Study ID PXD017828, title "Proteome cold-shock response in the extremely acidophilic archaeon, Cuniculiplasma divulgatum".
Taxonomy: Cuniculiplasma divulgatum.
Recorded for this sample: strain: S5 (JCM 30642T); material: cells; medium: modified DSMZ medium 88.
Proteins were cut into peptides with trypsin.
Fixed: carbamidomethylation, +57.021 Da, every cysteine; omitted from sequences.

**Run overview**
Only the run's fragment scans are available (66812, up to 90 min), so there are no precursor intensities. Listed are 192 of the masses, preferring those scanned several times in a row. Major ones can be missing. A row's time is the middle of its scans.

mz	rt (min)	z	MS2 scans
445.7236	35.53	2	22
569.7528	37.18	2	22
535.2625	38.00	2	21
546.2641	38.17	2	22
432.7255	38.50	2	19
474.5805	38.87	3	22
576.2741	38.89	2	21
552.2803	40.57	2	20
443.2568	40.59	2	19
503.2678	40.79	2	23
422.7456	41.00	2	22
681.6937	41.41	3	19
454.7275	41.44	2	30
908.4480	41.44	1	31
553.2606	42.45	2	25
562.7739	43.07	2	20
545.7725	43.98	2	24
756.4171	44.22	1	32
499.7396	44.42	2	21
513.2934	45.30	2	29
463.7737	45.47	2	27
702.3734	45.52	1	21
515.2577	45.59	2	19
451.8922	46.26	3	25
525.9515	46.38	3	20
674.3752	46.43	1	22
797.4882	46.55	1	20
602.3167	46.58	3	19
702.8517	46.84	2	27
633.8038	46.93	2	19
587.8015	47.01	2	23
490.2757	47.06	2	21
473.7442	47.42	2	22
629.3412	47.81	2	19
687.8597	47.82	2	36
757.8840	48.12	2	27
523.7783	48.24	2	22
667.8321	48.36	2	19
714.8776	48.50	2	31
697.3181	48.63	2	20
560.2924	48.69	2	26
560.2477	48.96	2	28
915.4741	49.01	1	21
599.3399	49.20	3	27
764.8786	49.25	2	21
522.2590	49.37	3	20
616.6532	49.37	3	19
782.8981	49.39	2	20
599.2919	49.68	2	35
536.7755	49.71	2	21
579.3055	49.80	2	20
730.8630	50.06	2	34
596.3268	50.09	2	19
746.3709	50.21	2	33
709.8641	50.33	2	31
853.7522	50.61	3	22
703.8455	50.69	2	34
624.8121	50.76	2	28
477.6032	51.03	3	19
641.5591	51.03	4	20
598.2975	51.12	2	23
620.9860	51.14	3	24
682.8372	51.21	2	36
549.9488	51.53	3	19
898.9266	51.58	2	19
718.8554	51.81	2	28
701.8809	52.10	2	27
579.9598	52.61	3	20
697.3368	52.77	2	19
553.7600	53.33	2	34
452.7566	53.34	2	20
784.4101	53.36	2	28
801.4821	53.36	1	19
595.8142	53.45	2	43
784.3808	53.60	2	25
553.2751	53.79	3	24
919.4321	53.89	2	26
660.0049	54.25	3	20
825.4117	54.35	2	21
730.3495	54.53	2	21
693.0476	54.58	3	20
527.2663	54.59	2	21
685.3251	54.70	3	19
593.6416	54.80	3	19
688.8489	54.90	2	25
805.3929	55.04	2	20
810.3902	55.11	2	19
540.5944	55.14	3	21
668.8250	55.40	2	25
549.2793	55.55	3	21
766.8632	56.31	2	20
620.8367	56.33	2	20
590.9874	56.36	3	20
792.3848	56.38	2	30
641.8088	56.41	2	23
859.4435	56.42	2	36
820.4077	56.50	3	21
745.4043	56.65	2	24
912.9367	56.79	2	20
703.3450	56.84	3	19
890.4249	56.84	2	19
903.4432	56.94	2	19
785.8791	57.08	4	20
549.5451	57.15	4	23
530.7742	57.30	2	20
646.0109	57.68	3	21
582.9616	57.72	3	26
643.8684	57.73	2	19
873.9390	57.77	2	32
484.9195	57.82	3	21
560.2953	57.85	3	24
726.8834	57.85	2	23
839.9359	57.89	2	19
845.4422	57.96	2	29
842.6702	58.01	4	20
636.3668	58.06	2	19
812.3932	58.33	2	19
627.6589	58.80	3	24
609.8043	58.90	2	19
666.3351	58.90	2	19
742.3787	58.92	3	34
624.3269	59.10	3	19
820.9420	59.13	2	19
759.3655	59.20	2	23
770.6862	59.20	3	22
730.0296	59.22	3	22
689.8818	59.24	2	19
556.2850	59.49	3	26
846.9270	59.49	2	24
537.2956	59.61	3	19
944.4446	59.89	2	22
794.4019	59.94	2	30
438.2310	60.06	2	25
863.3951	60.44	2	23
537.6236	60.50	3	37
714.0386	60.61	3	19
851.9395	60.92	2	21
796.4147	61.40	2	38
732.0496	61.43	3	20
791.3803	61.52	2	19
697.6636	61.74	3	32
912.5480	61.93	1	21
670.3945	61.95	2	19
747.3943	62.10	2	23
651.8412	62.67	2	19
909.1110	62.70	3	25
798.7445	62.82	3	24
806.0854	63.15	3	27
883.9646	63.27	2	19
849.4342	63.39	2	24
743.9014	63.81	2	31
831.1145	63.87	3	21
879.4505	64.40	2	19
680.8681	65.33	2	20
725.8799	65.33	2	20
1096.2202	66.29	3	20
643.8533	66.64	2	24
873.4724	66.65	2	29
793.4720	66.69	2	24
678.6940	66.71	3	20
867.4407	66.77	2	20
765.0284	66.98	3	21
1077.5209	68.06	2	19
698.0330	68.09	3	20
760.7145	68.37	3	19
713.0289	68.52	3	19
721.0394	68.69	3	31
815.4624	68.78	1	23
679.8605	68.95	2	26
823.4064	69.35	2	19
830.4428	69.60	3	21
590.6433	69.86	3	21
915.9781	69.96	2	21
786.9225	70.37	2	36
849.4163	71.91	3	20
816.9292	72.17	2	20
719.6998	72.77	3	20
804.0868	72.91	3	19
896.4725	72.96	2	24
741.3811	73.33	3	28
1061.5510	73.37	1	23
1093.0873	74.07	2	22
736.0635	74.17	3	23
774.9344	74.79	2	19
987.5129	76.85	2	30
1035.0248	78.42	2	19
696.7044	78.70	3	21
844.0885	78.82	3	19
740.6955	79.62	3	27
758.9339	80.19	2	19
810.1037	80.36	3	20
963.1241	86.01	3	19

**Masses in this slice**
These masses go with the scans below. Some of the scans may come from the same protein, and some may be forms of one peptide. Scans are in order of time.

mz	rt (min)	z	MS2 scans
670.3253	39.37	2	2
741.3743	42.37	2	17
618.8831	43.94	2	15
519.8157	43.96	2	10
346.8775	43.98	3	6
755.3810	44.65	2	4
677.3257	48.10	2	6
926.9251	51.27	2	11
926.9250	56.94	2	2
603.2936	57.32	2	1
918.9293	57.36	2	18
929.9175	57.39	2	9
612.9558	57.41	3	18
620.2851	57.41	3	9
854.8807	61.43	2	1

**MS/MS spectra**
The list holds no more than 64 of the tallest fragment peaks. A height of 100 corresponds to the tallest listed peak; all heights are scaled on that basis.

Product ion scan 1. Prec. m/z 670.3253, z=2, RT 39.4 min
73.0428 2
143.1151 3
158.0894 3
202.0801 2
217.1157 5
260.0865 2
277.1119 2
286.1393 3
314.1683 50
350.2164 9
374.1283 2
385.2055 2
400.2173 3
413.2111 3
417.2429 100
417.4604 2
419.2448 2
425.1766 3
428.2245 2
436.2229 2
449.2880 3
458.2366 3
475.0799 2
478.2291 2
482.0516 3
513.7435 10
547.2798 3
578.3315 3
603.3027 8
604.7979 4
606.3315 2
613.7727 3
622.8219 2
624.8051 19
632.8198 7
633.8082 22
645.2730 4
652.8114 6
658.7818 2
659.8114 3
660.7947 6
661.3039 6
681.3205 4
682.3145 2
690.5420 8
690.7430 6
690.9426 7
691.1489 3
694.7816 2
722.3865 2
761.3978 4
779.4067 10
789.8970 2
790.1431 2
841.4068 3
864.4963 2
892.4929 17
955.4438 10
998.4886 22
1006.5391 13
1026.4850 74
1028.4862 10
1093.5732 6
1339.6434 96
ID: RGDVCGPVNAPPT
Confidence: 0.99
Not ruled out: none found
From: Elongation factor 1-alpha (tuf, A0A1N5VKZ6)
Peaks accounted for: 217.12 y2; 314.17 y3; 385.21 y4; 428.22 b4; 478.23 b9²⁺; 513.74 b10²⁺; 645.27 b6; 841.41 b8; 955.44 b9; 998.49 a10; 1026.49 b10; 1339.64 p

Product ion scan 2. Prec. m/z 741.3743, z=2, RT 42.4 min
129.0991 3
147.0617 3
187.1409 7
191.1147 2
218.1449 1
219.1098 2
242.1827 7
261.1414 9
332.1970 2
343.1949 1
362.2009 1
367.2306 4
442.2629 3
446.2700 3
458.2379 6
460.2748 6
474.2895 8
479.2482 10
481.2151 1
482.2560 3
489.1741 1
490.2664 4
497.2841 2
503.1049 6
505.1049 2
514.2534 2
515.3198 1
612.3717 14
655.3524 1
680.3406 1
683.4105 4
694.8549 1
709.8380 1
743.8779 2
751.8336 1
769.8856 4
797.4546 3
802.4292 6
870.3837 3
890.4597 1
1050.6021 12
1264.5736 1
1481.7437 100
ID: GDVCGPVNAPPTVAK
Confidence: 0.99
Not ruled out: none found
From: Elongation factor 1-alpha (tuf, A0A1N5VKZ6)
Peaks accounted for: 489.17 b5; 497.28 y10²⁺; 515.32 y5; 612.37 y6; 655.35 y13²⁺; 683.41 y7; 797.45 y8; 870.38 b9; 1050.60 y11; 1481.74 p

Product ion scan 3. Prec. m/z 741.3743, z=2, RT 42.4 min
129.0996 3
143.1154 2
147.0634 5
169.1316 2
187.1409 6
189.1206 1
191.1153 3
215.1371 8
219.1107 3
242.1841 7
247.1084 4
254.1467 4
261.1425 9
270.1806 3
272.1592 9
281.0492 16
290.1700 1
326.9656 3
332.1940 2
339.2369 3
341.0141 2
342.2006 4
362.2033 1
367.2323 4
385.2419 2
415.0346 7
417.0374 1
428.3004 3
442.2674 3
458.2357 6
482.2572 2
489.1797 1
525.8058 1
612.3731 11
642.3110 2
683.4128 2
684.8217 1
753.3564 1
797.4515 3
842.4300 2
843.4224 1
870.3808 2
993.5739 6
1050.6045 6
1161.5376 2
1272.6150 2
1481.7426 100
The same precursor as scan 2 and at about the same time. Recurring here: that scan's b5, b9, y6, y7, y8 and y11.
ID: GDVCGPVNAPPTVAK
Confidence: 0.90
Not ruled out: none found
From: Elongation factor 1-alpha (tuf, A0A1N5VKZ6)
Peaks accounted for: 489.18 b5; 525.81 y11²⁺; 612.37 y6; 683.41 y7; 797.45 y8; 870.38 b9; 993.57 y10; 1050.60 y11; 1481.74 p

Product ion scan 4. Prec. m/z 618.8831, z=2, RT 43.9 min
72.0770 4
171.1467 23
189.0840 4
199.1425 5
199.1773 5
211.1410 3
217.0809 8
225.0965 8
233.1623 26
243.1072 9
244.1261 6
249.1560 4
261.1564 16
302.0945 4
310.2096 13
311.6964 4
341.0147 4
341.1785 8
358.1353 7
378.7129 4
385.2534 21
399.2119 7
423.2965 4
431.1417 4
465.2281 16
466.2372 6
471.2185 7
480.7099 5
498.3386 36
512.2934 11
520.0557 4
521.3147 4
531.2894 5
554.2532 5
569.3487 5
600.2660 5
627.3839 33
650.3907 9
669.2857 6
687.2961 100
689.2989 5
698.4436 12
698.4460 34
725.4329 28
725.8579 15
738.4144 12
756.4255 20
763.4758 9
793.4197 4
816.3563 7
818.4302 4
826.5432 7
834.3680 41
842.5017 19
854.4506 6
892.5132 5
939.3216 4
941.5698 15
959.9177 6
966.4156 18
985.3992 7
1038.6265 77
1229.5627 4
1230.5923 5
ID: VVPDKPLVIEK
Confidence: 0.99
Not ruled out: none found
From: Elongation factor 1-alpha (tuf, A0A1N5VKZ6)
Peaks accounted for: 171.15 a2; 199.14 b2; 261.16 b5-H2O²⁺; 423.30 int. PLVI; 521.31 b5-H2O; 569.35 y10²⁺; 650.39 int. PDKPLV; 698.44 y6; 826.54 y7; 941.57 y8; 1038.63 y9

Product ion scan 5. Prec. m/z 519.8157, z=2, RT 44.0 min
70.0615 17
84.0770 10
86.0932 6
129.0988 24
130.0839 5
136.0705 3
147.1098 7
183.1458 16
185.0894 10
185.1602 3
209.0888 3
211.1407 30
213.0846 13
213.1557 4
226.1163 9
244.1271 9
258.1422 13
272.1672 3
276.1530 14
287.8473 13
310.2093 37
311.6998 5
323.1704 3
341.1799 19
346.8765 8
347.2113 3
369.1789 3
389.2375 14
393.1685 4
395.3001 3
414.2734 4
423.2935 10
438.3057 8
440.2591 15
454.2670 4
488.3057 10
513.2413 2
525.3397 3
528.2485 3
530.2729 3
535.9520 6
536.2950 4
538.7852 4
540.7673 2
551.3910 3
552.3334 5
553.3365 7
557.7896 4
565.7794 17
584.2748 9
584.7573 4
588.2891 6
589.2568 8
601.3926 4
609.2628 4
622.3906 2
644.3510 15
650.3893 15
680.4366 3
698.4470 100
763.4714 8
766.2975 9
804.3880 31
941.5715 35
ID: PDKPLVIEK
Confidence: 0.99
Not ruled out: none found
From: Elongation factor 1-alpha (tuf, A0A1N5VKZ6)
Peaks accounted for: 130.08 y1-NH3; 185.09 a2; 213.08 b2; 258.14 y2-H2O; 276.15 y2; 310.21 int. PLV; 323.17 b3-H2O; 341.18 b3; 389.24 y3; 423.29 int. PLVI; 438.31 int. KPLV; 454.27 int. DKPL; 488.31 y4; 601.39 y5; 622.39 a6; 650.39 b6; 680.44 y6-H2O; 698.45 y6; 763.47 b7; 941.57 y8

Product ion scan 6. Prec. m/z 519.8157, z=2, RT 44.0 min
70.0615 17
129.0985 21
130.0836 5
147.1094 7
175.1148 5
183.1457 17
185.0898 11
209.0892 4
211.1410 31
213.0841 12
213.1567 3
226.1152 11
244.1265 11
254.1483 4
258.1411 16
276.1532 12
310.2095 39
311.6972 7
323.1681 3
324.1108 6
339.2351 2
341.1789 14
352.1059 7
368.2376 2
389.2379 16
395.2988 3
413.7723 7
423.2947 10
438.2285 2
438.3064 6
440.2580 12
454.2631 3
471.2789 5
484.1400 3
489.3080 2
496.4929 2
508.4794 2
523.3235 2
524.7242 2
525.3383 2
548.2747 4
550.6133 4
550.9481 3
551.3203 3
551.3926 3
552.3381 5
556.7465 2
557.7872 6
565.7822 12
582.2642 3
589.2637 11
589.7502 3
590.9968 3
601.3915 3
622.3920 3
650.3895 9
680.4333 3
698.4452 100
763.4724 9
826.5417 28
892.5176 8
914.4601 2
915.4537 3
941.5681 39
The same precursor as scan 5 and at about the same time. Recurring here: that scan's b3, b6, b7, y2, y3, y5, y6 and y8.
ID: PDKPLVIEK
Confidence: 0.99
Not ruled out: none found
From: Elongation factor 1-alpha (tuf, A0A1N5VKZ6)
Peaks accounted for: 185.09 a2; 213.08 b2; 258.14 y2-H2O; 276.15 y2; 310.21 int. PLV; 323.17 b3-H2O; 341.18 b3; 389.24 y3; 413.77 y7²⁺; 423.29 int. PLVI; 438.23 b4; 438.31 int. KPLV; 454.26 int. DKPL; 471.28 y8²⁺; 523.32 a5; 551.32 b5; 552.34 int. PLVIE; 601.39 y5; 622.39 a6; 650.39 b6; 680.43 y6-H2O; 698.45 y6; 763.47 b7; 826.54 y7; 892.52 b8; 941.57 y8

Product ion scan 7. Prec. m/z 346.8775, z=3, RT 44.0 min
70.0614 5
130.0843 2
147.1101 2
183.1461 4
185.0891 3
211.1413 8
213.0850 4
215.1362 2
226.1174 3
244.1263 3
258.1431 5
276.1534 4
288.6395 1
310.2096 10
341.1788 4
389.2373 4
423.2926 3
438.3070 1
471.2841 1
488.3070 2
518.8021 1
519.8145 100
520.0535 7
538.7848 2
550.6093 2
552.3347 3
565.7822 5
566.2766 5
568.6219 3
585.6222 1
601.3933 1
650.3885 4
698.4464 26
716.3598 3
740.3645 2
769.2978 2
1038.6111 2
The same neutral mass as scan 5, at another charge and at about the same time. The peaks in common include scan 5's b2, b3, b6, y2, y3, y4, y5 and y6.
ID: PDKPLVIEK
Confidence: 0.99
Not ruled out: none found
From: Elongation factor 1-alpha (tuf, A0A1N5VKZ6)
Peaks accounted for: 130.08 y1-NH3; 147.11 y1; 185.09 a2; 213.09 b2; 258.14 y2-H2O; 276.15 y2; 310.21 int. PLV; 341.18 b3; 389.24 y3; 423.29 int. PLVI; 438.31 int. KPLV; 471.28 y8²⁺; 488.31 y4; 552.33 int. PLVIE; 601.39 y5; 650.39 b6; 698.45 y6; 1038.61 p

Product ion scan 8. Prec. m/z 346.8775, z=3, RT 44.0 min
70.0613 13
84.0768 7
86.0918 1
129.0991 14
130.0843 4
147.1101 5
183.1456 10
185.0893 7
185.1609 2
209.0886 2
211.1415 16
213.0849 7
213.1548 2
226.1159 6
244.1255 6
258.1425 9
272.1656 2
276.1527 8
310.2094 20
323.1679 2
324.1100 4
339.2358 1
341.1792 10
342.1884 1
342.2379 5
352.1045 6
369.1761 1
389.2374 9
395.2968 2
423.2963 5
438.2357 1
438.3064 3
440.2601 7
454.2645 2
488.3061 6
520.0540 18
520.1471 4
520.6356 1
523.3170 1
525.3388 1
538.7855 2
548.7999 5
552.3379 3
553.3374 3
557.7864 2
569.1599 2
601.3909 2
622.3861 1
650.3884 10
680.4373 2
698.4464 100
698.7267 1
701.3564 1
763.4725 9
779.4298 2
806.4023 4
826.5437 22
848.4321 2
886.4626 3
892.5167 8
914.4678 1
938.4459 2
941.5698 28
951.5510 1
The same precursor as scan 7 and at about the same time. Recurring here: scan 7's b3, b6, y1, y2, y3, y4, y5 and y6.
ID: PDKPLVIEK
Confidence: 0.99
Not ruled out: none found
From: Elongation factor 1-alpha (tuf, A0A1N5VKZ6)
Peaks accounted for: 130.08 y1-NH3; 147.11 y1; 185.09 a2; 213.08 b2; 258.14 y2-H2O; 276.15 y2; 323.17 b3-H2O; 341.18 b3; 389.24 y3; 423.30 int. PLVI; 438.24 b4; 438.31 int. KPLV; 454.26 int. DKPL; 488.31 y4; 552.34 int. PLVIE; 601.39 y5; 650.39 b6; 680.44 y6-H2O; 698.45 y6; 763.47 b7; 826.54 y7; 892.52 b8; 941.57 y8

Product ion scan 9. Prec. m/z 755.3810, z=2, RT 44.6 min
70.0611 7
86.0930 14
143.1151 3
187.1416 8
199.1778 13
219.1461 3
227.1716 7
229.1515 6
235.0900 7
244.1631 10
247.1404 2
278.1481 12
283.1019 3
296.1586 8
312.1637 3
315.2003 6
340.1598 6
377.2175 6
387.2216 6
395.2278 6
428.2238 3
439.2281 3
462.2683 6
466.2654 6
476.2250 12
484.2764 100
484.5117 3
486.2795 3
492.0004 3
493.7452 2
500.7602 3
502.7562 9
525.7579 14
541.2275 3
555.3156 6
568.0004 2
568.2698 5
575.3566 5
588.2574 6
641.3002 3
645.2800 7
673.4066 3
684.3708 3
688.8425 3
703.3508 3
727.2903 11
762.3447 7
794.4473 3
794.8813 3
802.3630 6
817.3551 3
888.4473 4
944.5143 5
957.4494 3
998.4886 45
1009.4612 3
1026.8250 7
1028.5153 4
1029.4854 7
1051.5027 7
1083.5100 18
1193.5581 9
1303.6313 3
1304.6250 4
Against scan 1, the neutral mass is about 170.11 Da heavier. Recurring here: that scan's b4 and b6. Shifted by that mass: scan 1's y2 to 387.22 (y4 here), y3 to 484.28 (y5 here), y4 to 555.32 (y6 here).
ID: RGDVCGPVNAPPTVA
Confidence: 0.85
Not ruled out: other, 0.15
From: Elongation factor 1-alpha (tuf, A0A1N5VKZ6)
Peaks accounted for: 278.15 int. PPT-H2O; 296.16 int. PPT; 387.22 y4; 395.23 int. PPTV; 428.22 b4; 466.27 y5-H2O; 484.28 y5; 555.32 y6; 588.26 b5; 645.28 b6; 1009.46 b10-NH3; 1303.63 b13-H2O; 1304.63 b13-NH3

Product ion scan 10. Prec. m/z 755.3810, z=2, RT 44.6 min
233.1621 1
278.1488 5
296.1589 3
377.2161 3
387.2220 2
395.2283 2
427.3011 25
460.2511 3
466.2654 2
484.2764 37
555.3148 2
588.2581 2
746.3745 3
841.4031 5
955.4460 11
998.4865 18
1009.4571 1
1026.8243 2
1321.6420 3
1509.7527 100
The same precursor as scan 9 and at about the same time. The peaks in common include that scan's b5, y4, y5 and y6.
ID: RGDVCGPVNAPPTVA
Confidence: 0.90
Not ruled out: none found
From: Elongation factor 1-alpha (tuf, A0A1N5VKZ6)
Peaks accounted for: 278.15 int. PPT-H2O; 296.16 int. PPT; 387.22 y4; 395.23 int. PPTV; 466.27 y5-H2O; 484.28 y5; 555.31 y6; 588.26 b5; 746.37 p-H2O²⁺; 841.40 b8; 955.45 b9; 1009.46 b10-NH3; 1321.64 b13; 1509.75 p

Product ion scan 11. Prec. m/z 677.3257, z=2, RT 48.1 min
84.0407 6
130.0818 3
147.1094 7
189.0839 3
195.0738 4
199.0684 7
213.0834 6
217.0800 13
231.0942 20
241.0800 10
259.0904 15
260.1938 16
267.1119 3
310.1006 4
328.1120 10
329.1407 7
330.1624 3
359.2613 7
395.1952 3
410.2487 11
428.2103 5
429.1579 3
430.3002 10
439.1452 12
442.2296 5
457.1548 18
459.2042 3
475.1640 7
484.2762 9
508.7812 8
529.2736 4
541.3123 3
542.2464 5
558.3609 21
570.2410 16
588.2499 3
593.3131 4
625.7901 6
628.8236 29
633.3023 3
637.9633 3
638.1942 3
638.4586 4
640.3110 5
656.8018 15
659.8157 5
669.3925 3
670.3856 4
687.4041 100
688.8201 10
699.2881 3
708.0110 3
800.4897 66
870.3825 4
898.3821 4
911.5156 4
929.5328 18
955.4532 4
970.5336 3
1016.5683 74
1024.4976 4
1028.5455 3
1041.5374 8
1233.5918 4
ID: GDVCGPVNAPPTVA
Confidence: 0.35
Not ruled out: other, 0.65
From: Elongation factor 1-alpha (tuf, A0A1N5VKZ6), if the peptide is right
Peaks accounted for: 484.28 y5; 870.38 b9

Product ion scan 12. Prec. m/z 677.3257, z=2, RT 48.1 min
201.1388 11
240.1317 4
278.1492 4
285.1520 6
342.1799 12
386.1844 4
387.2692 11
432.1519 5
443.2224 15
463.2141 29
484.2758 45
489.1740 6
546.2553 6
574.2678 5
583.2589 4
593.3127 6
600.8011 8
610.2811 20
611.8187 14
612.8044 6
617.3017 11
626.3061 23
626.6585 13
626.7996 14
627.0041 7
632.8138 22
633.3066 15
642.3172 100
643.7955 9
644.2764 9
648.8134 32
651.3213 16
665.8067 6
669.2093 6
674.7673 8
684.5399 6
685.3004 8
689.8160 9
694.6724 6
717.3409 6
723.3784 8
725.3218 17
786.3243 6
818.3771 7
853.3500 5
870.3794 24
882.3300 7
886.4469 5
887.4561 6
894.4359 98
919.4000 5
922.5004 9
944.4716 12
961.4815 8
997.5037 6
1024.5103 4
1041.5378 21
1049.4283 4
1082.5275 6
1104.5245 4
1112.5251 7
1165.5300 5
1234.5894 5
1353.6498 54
Compared with scan 2, the neutral mass is about 128.10 Da lighter. Recurring here: scan 2's b5 and b9. Moved by the same mass: scan 2's y6 to 484.28 (y5 here), y11 to 922.50 (y10 here).
ID: GDVCGPVNAPPTVA
Confidence: 0.90
Not ruled out: none found
From: Elongation factor 1-alpha (tuf, A0A1N5VKZ6)
Peaks accounted for: 432.15 b4; 484.28 y5; 489.17 b5; 685.30 b7; 853.35 b9-NH3; 870.38 b9; 922.50 y10; 1082.53 y11; 1165.53 b12; 1353.65 p

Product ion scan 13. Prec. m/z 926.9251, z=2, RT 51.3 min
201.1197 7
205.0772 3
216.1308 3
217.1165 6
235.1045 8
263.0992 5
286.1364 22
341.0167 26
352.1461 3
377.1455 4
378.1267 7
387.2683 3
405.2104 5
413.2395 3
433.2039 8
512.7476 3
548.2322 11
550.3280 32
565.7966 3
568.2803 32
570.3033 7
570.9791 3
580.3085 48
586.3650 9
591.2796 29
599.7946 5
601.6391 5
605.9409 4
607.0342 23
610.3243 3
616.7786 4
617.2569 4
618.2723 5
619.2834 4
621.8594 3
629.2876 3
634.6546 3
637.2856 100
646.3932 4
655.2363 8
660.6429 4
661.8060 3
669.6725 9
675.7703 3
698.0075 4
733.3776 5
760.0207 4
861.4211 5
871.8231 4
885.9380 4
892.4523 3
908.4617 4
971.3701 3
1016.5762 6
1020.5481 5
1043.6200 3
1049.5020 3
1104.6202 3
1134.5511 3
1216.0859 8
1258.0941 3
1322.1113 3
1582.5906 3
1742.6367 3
ID: DM(+15.99)GQTVAAGLCQEVETK
Confidence: 0.60
Not ruled out: other, 0.40
From: Elongation factor 1-alpha (tuf, A0A1N5VKZ6), if the peptide is right
Peaks accounted for: 733.38 y6; 1134.55 y10

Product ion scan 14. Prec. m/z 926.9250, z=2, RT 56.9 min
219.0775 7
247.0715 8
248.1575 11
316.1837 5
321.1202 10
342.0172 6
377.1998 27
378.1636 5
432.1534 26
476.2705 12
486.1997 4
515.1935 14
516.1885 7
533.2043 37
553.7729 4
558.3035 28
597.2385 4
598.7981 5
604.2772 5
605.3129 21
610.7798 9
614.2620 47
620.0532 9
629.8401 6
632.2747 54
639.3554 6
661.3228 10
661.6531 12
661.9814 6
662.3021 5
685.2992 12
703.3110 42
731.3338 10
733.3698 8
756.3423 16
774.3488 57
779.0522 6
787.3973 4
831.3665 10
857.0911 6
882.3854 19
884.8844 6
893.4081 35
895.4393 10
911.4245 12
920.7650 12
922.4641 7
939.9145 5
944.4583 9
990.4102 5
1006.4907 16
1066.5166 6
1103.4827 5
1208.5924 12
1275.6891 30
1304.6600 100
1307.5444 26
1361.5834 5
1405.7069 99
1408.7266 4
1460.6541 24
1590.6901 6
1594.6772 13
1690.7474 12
ID: DM(+15.99)GQTVAAGLCQEVETK
Confidence: 0.99
Not ruled out: none found
From: Elongation factor 1-alpha (tuf, A0A1N5VKZ6)
Peaks accounted for: 248.16 y2; 377.20 y3; 476.27 y4; 605.31 y5; 733.37 y6; 893.41 y7; 1006.49 y8; 1304.66 y12; 1405.71 y13

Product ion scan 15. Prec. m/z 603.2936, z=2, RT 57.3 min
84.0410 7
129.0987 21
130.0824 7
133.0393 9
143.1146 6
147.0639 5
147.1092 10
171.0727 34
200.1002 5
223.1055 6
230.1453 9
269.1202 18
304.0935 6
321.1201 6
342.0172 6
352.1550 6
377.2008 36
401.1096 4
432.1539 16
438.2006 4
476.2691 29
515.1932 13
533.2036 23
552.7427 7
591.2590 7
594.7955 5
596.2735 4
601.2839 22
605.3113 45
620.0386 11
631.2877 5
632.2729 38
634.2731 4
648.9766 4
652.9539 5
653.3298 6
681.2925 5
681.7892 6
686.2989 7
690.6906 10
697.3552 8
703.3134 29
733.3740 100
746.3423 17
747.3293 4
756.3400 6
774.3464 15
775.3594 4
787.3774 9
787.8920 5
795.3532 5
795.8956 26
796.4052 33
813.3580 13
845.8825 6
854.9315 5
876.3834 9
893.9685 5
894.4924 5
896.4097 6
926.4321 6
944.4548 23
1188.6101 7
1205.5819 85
Relative to scan 14, the neutral mass is about 647.26 Da lighter. The peaks in common include that scan's y3, y4, y5 and y6.
ID: AAGLCQEVETK
Confidence: 0.98
Not ruled out: none found
From: Elongation factor 1-alpha (tuf, A0A1N5VKZ6)
Peaks accounted for: 200.10 b3; 377.20 y3; 438.20 y7-H2O²⁺; 476.27 y4; 601.28 b6; 605.31 y5; 733.37 y6; 876.38 y7-NH3; 1205.58 p

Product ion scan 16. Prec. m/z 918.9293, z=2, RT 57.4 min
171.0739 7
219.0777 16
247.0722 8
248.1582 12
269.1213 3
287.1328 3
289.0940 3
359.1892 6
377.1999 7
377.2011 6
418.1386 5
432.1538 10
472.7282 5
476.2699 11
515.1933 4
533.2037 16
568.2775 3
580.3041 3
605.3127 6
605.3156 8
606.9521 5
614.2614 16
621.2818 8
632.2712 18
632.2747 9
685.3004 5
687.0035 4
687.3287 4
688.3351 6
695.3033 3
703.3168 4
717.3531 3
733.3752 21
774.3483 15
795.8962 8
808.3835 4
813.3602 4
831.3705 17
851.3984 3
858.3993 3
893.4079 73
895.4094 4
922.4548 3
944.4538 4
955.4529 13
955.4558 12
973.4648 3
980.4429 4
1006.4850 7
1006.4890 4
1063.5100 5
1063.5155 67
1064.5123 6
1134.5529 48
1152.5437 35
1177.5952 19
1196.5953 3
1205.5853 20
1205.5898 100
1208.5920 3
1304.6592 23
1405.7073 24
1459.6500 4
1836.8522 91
Relative to scan 14, this peptide measures about 15.99 Da lighter. Recurring here: scan 14's y3, y4, y5, y6, y7, y8, y12 and y13.
ID: DMGQTVAAGLCQEVETK
Confidence: 0.99
Not ruled out: none found
From: Elongation factor 1-alpha (tuf, A0A1N5VKZ6)
Peaks accounted for: 219.08 a2; 247.07 b2; 248.16 y2; 359.19 y3-H2O; 377.20 y3; 418.14 int. CQE; 432.15 b4; 476.27 y4; 515.19 b5-H2O; 533.20 b5; 605.31 y5; 614.26 b6-H2O; 632.27 b6; 685.30 b7-H2O; 703.32 b7; 733.38 y6; 774.35 b8; 795.90 y15²⁺; 813.36 b9-H2O; 831.37 b9; 893.41 y7; 944.45 b10; 1006.49 y8; 1063.51 y9; 1064.51 y9 isotope; 1134.55 y10; 1205.59 y11; 1304.66 y12; 1405.71 y13; 1836.85 p

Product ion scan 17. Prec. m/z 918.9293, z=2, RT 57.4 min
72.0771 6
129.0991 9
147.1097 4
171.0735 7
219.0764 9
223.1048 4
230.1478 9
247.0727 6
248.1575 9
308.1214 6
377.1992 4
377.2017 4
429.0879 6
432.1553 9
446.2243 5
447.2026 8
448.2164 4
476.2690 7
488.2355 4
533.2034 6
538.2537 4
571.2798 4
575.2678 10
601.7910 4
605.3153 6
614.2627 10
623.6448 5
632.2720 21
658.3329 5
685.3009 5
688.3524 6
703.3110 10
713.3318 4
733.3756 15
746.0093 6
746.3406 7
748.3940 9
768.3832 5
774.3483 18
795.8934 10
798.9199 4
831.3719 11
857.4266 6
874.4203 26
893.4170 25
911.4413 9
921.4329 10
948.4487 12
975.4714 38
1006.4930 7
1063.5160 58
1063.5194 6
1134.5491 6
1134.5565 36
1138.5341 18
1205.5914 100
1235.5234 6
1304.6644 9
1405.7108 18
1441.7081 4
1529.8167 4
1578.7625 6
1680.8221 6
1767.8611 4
Same precursor as scan 16 and at about the same time. The peaks in common include that scan's y7, y8, y9, y10, y11, y12, y13 and y15²⁺.
ID: DMGQTVAAGLCQEVETK
Confidence: 0.99
Not ruled out: none found
From: Elongation factor 1-alpha (tuf, A0A1N5VKZ6)
Peaks accounted for: 219.08 a2; 230.15 y2-H2O; 247.07 b2; 248.16 y2; 377.20 y3; 432.16 b4; 476.27 y4; 533.20 b5; 605.32 y5; 614.26 b6-H2O; 632.27 b6; 685.30 b7-H2O; 703.31 b7; 733.38 y6; 774.35 b8; 795.89 y15²⁺; 831.37 b9; 893.42 y7; 1006.49 y8; 1063.52 y9; 1134.55 y10; 1205.59 y11; 1304.66 y12; 1405.71 y13

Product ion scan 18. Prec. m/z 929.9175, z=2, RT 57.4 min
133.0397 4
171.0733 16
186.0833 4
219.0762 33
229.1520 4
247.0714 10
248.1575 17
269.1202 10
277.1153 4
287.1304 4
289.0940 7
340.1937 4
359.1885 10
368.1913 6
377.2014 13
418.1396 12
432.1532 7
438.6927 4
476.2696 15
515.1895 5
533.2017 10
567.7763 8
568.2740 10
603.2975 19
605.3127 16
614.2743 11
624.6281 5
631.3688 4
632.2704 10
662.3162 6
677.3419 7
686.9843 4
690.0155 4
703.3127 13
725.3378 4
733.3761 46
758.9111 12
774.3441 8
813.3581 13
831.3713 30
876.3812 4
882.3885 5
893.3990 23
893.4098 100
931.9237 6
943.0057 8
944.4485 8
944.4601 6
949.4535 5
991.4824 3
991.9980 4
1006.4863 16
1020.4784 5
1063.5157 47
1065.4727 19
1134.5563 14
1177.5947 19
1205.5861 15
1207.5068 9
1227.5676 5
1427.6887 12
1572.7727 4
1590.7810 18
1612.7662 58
ID: unassigned

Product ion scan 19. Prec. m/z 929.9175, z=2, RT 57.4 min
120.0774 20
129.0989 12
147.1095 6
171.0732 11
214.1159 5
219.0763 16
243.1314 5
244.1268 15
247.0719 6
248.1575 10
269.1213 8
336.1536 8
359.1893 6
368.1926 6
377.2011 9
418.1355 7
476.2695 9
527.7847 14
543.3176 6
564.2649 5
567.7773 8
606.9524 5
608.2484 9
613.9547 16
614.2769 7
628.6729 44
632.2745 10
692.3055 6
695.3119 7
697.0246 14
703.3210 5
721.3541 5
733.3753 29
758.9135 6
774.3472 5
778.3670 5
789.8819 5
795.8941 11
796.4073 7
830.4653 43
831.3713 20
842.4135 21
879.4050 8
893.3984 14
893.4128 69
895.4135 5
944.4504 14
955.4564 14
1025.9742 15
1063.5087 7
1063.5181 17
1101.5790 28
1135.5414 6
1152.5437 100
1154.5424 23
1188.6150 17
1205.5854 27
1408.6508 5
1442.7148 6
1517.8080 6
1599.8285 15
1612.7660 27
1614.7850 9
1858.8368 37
Relative to scan 16, the neutral mass is about 21.98 Da heavier. Shared peaks include scan 16's b6, b7, b8, b9, b10, y2, y3 and y4.
ID: DMGQTVAAGLCQEVETK, carrying a sodium ion in place of a proton (+21.982 Da) at an undetermined site
Confidence: 0.90
Not ruled out: none found
From: Elongation factor 1-alpha (tuf, A0A1N5VKZ6)
Peaks accounted for: 219.08 a2; 247.07 b2; 248.16 y2; 359.19 y3-H2O; 377.20 y3; 476.27 y4; 614.28 y11²⁺; 632.27 b6; 703.32 b7; 774.35 b8; 778.37 y14²⁺; 831.37 b9; 944.45 b10; 1612.77 y15

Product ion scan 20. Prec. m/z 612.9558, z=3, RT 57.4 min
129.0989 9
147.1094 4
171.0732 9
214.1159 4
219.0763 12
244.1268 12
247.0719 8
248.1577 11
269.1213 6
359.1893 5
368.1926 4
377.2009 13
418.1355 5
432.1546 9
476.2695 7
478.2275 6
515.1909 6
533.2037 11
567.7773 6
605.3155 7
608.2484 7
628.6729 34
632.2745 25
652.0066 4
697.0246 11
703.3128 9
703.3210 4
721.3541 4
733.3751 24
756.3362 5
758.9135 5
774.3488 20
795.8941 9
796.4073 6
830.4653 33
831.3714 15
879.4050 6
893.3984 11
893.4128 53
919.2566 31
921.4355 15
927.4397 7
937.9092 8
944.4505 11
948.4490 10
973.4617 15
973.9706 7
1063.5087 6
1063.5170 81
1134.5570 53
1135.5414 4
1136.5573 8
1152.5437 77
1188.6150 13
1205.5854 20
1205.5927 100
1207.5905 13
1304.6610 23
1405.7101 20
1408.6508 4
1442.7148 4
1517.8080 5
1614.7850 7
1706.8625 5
The same neutral mass as scan 16, at another charge and at about the same time. The peaks in common include scan 16's y6, y7, y9, y10, y11, y12, y13 and y15²⁺.
ID: DMGQTVAAGLCQEVETK
Confidence: 0.99
Not ruled out: none found
From: Elongation factor 1-alpha (tuf, A0A1N5VKZ6)
Peaks accounted for: 219.08 a2; 247.07 b2; 248.16 y2; 359.19 y3-H2O; 377.20 y3; 432.15 b4; 476.27 y4; 515.19 b5-H2O; 533.20 b5; 567.78 y10²⁺; 605.32 y5; 632.27 b6; 703.31 b7; 733.38 y6; 756.34 b8-H2O; 774.35 b8; 795.89 y15²⁺; 831.37 b9; 893.40 y7; 927.44 b10-NH3; 944.45 b10; 1063.51 y9; 1134.56 y10; 1205.59 y11; 1304.66 y12; 1405.71 y13

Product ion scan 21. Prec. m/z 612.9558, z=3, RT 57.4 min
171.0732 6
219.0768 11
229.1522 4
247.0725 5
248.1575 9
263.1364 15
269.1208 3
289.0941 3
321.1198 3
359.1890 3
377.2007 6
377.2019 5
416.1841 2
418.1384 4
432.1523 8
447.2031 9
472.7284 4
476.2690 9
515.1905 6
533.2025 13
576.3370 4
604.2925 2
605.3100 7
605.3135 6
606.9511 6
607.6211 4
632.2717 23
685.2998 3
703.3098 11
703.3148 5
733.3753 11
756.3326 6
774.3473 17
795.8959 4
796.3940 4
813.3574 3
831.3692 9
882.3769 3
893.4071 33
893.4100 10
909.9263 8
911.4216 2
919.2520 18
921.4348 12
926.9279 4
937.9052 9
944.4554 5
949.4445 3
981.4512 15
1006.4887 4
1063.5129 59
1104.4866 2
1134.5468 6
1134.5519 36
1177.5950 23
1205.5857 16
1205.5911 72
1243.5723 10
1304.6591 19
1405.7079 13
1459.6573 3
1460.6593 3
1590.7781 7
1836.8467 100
Same precursor as scan 20 and at about the same time. Shared peaks include that scan's y6, y7, y9, y10, y11, y12, y13 and y15²⁺.
ID: DMGQTVAAGLCQEVETK
Confidence: 0.99
Not ruled out: none found
From: Elongation factor 1-alpha (tuf, A0A1N5VKZ6)
Peaks accounted for: 219.08 a2; 247.07 b2; 248.16 y2; 359.19 y3-H2O; 377.20 y3; 418.14 int. CQE; 432.15 b4; 447.20 y7²⁺; 476.27 y4; 515.19 b5-H2O; 533.20 b5; 605.31 y5; 606.95 p-H2O³⁺; 632.27 b6; 685.30 b7-H2O; 703.31 b7; 733.38 y6; 756.33 b8-H2O; 774.35 b8; 795.90 y15²⁺; 796.39 y15²⁺ isotope; 813.36 b9-H2O; 831.37 b9; 893.41 y7; 944.46 b10; 1006.49 y8; 1063.51 y9; 1104.49 b11; 1134.55 y10; 1205.59 y11; 1304.66 y12; 1405.71 y13; 1460.66 b14; 1590.78 y15; 1836.85 p

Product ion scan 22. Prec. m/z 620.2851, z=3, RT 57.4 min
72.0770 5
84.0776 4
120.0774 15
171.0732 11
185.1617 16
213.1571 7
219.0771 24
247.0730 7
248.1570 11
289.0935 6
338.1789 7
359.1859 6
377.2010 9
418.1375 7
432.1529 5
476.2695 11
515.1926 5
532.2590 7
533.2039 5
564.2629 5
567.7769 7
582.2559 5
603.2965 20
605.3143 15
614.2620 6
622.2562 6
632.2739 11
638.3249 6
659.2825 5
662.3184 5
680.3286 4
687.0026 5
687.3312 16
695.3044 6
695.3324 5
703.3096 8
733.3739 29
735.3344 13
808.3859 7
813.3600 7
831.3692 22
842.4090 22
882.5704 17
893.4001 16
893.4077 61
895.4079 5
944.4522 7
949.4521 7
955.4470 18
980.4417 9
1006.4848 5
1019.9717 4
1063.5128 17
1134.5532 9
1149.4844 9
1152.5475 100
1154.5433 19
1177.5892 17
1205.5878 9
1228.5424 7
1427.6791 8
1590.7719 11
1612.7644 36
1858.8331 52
The same neutral mass and time as scan 19, whose b7, b9, b10, y2, y3, y4, y11²⁺ and y15 recur. So it is probably the same peptide, although on its own this scan gives no match.
ID: unknown

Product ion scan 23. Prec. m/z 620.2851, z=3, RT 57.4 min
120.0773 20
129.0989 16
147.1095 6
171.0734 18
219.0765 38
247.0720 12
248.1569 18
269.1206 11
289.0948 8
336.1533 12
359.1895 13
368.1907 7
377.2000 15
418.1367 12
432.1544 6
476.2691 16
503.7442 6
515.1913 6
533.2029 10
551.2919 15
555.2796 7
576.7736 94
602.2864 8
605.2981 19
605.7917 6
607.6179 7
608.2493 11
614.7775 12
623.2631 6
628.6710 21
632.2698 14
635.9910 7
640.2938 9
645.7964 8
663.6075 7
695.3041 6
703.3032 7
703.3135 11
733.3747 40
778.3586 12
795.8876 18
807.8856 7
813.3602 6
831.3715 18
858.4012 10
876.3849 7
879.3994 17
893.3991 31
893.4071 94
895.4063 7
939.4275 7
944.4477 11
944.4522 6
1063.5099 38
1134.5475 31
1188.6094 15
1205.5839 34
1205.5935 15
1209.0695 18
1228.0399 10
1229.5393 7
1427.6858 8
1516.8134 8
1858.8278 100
The same neutral mass and time as scan 19, whose b6, b7, b9, b10, y2, y3, y4 and y14²⁺ recur. So it is probably the same peptide, though this scan can't settle it alone.
ID: unknown

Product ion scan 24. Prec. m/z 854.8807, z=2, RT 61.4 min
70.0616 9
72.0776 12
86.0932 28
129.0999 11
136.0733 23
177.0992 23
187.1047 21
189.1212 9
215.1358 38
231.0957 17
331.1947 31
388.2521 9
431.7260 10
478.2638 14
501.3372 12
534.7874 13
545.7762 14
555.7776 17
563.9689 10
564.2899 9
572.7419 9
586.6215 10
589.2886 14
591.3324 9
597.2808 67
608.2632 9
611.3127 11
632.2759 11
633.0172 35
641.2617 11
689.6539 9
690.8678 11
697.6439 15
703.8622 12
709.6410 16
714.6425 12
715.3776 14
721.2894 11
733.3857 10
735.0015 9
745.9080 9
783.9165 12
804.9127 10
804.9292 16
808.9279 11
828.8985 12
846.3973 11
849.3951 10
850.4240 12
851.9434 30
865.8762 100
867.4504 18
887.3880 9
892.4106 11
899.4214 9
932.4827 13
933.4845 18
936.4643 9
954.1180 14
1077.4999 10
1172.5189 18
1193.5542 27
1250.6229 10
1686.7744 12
ID: DMGQTVAAGLCQEVET
Confidence: 0.55
Not ruled out: other, 0.45
From: Elongation factor 1-alpha (tuf, A0A1N5VKZ6), if the peptide is right
Peaks accounted for: 231.10 y2-H2O; 632.28 b6; 1077.50 y10

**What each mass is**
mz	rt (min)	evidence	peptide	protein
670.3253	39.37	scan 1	RGDVCGPVNAPPT	tuf
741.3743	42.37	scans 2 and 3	GDVCGPVNAPPTVAK	tuf
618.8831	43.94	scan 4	VVPDKPLVIEK	tuf
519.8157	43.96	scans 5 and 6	PDKPLVIEK	tuf
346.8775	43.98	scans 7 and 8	PDKPLVIEK	tuf
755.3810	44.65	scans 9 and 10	RGDVCGPVNAPPTVA	tuf
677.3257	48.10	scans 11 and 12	GDVCGPVNAPPTVA	tuf
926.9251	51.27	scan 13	DM(+15.99)GQTVAAGLCQEVETK (uncertain)	tuf, if the peptide is right
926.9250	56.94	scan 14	DM(+15.99)GQTVAAGLCQEVETK	tuf
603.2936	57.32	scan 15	AAGLCQEVETK	tuf
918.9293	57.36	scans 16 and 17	DMGQTVAAGLCQEVETK	tuf
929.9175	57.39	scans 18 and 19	DMGQTVAAGLCQEVETK plus a sodium ion in place of a proton (+21.982 Da), site not determined	tuf
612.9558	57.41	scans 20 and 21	DMGQTVAAGLCQEVETK	tuf
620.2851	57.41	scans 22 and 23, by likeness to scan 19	DMGQTVAAGLCQEVETK, carrying a sodium ion in place of a proton (+21.982 Da) at an undetermined site	tuf
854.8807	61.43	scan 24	DMGQTVAAGLCQEVET (uncertain)	tuf, if the peptide is right

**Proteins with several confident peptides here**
- Scans 1, 2, 3, 4, 5, 6, 7, 8, 9, 10, 12, 14, 15, 16, 17, 19, 20 and 21: 8 peptides of Elongation factor 1-alpha (tuf, A0A1N5VKZ6). These scans cover residues 303-318, 384-394 and 408-424 of its 424 residues. Scans 11, 13 and 24 may belong here too.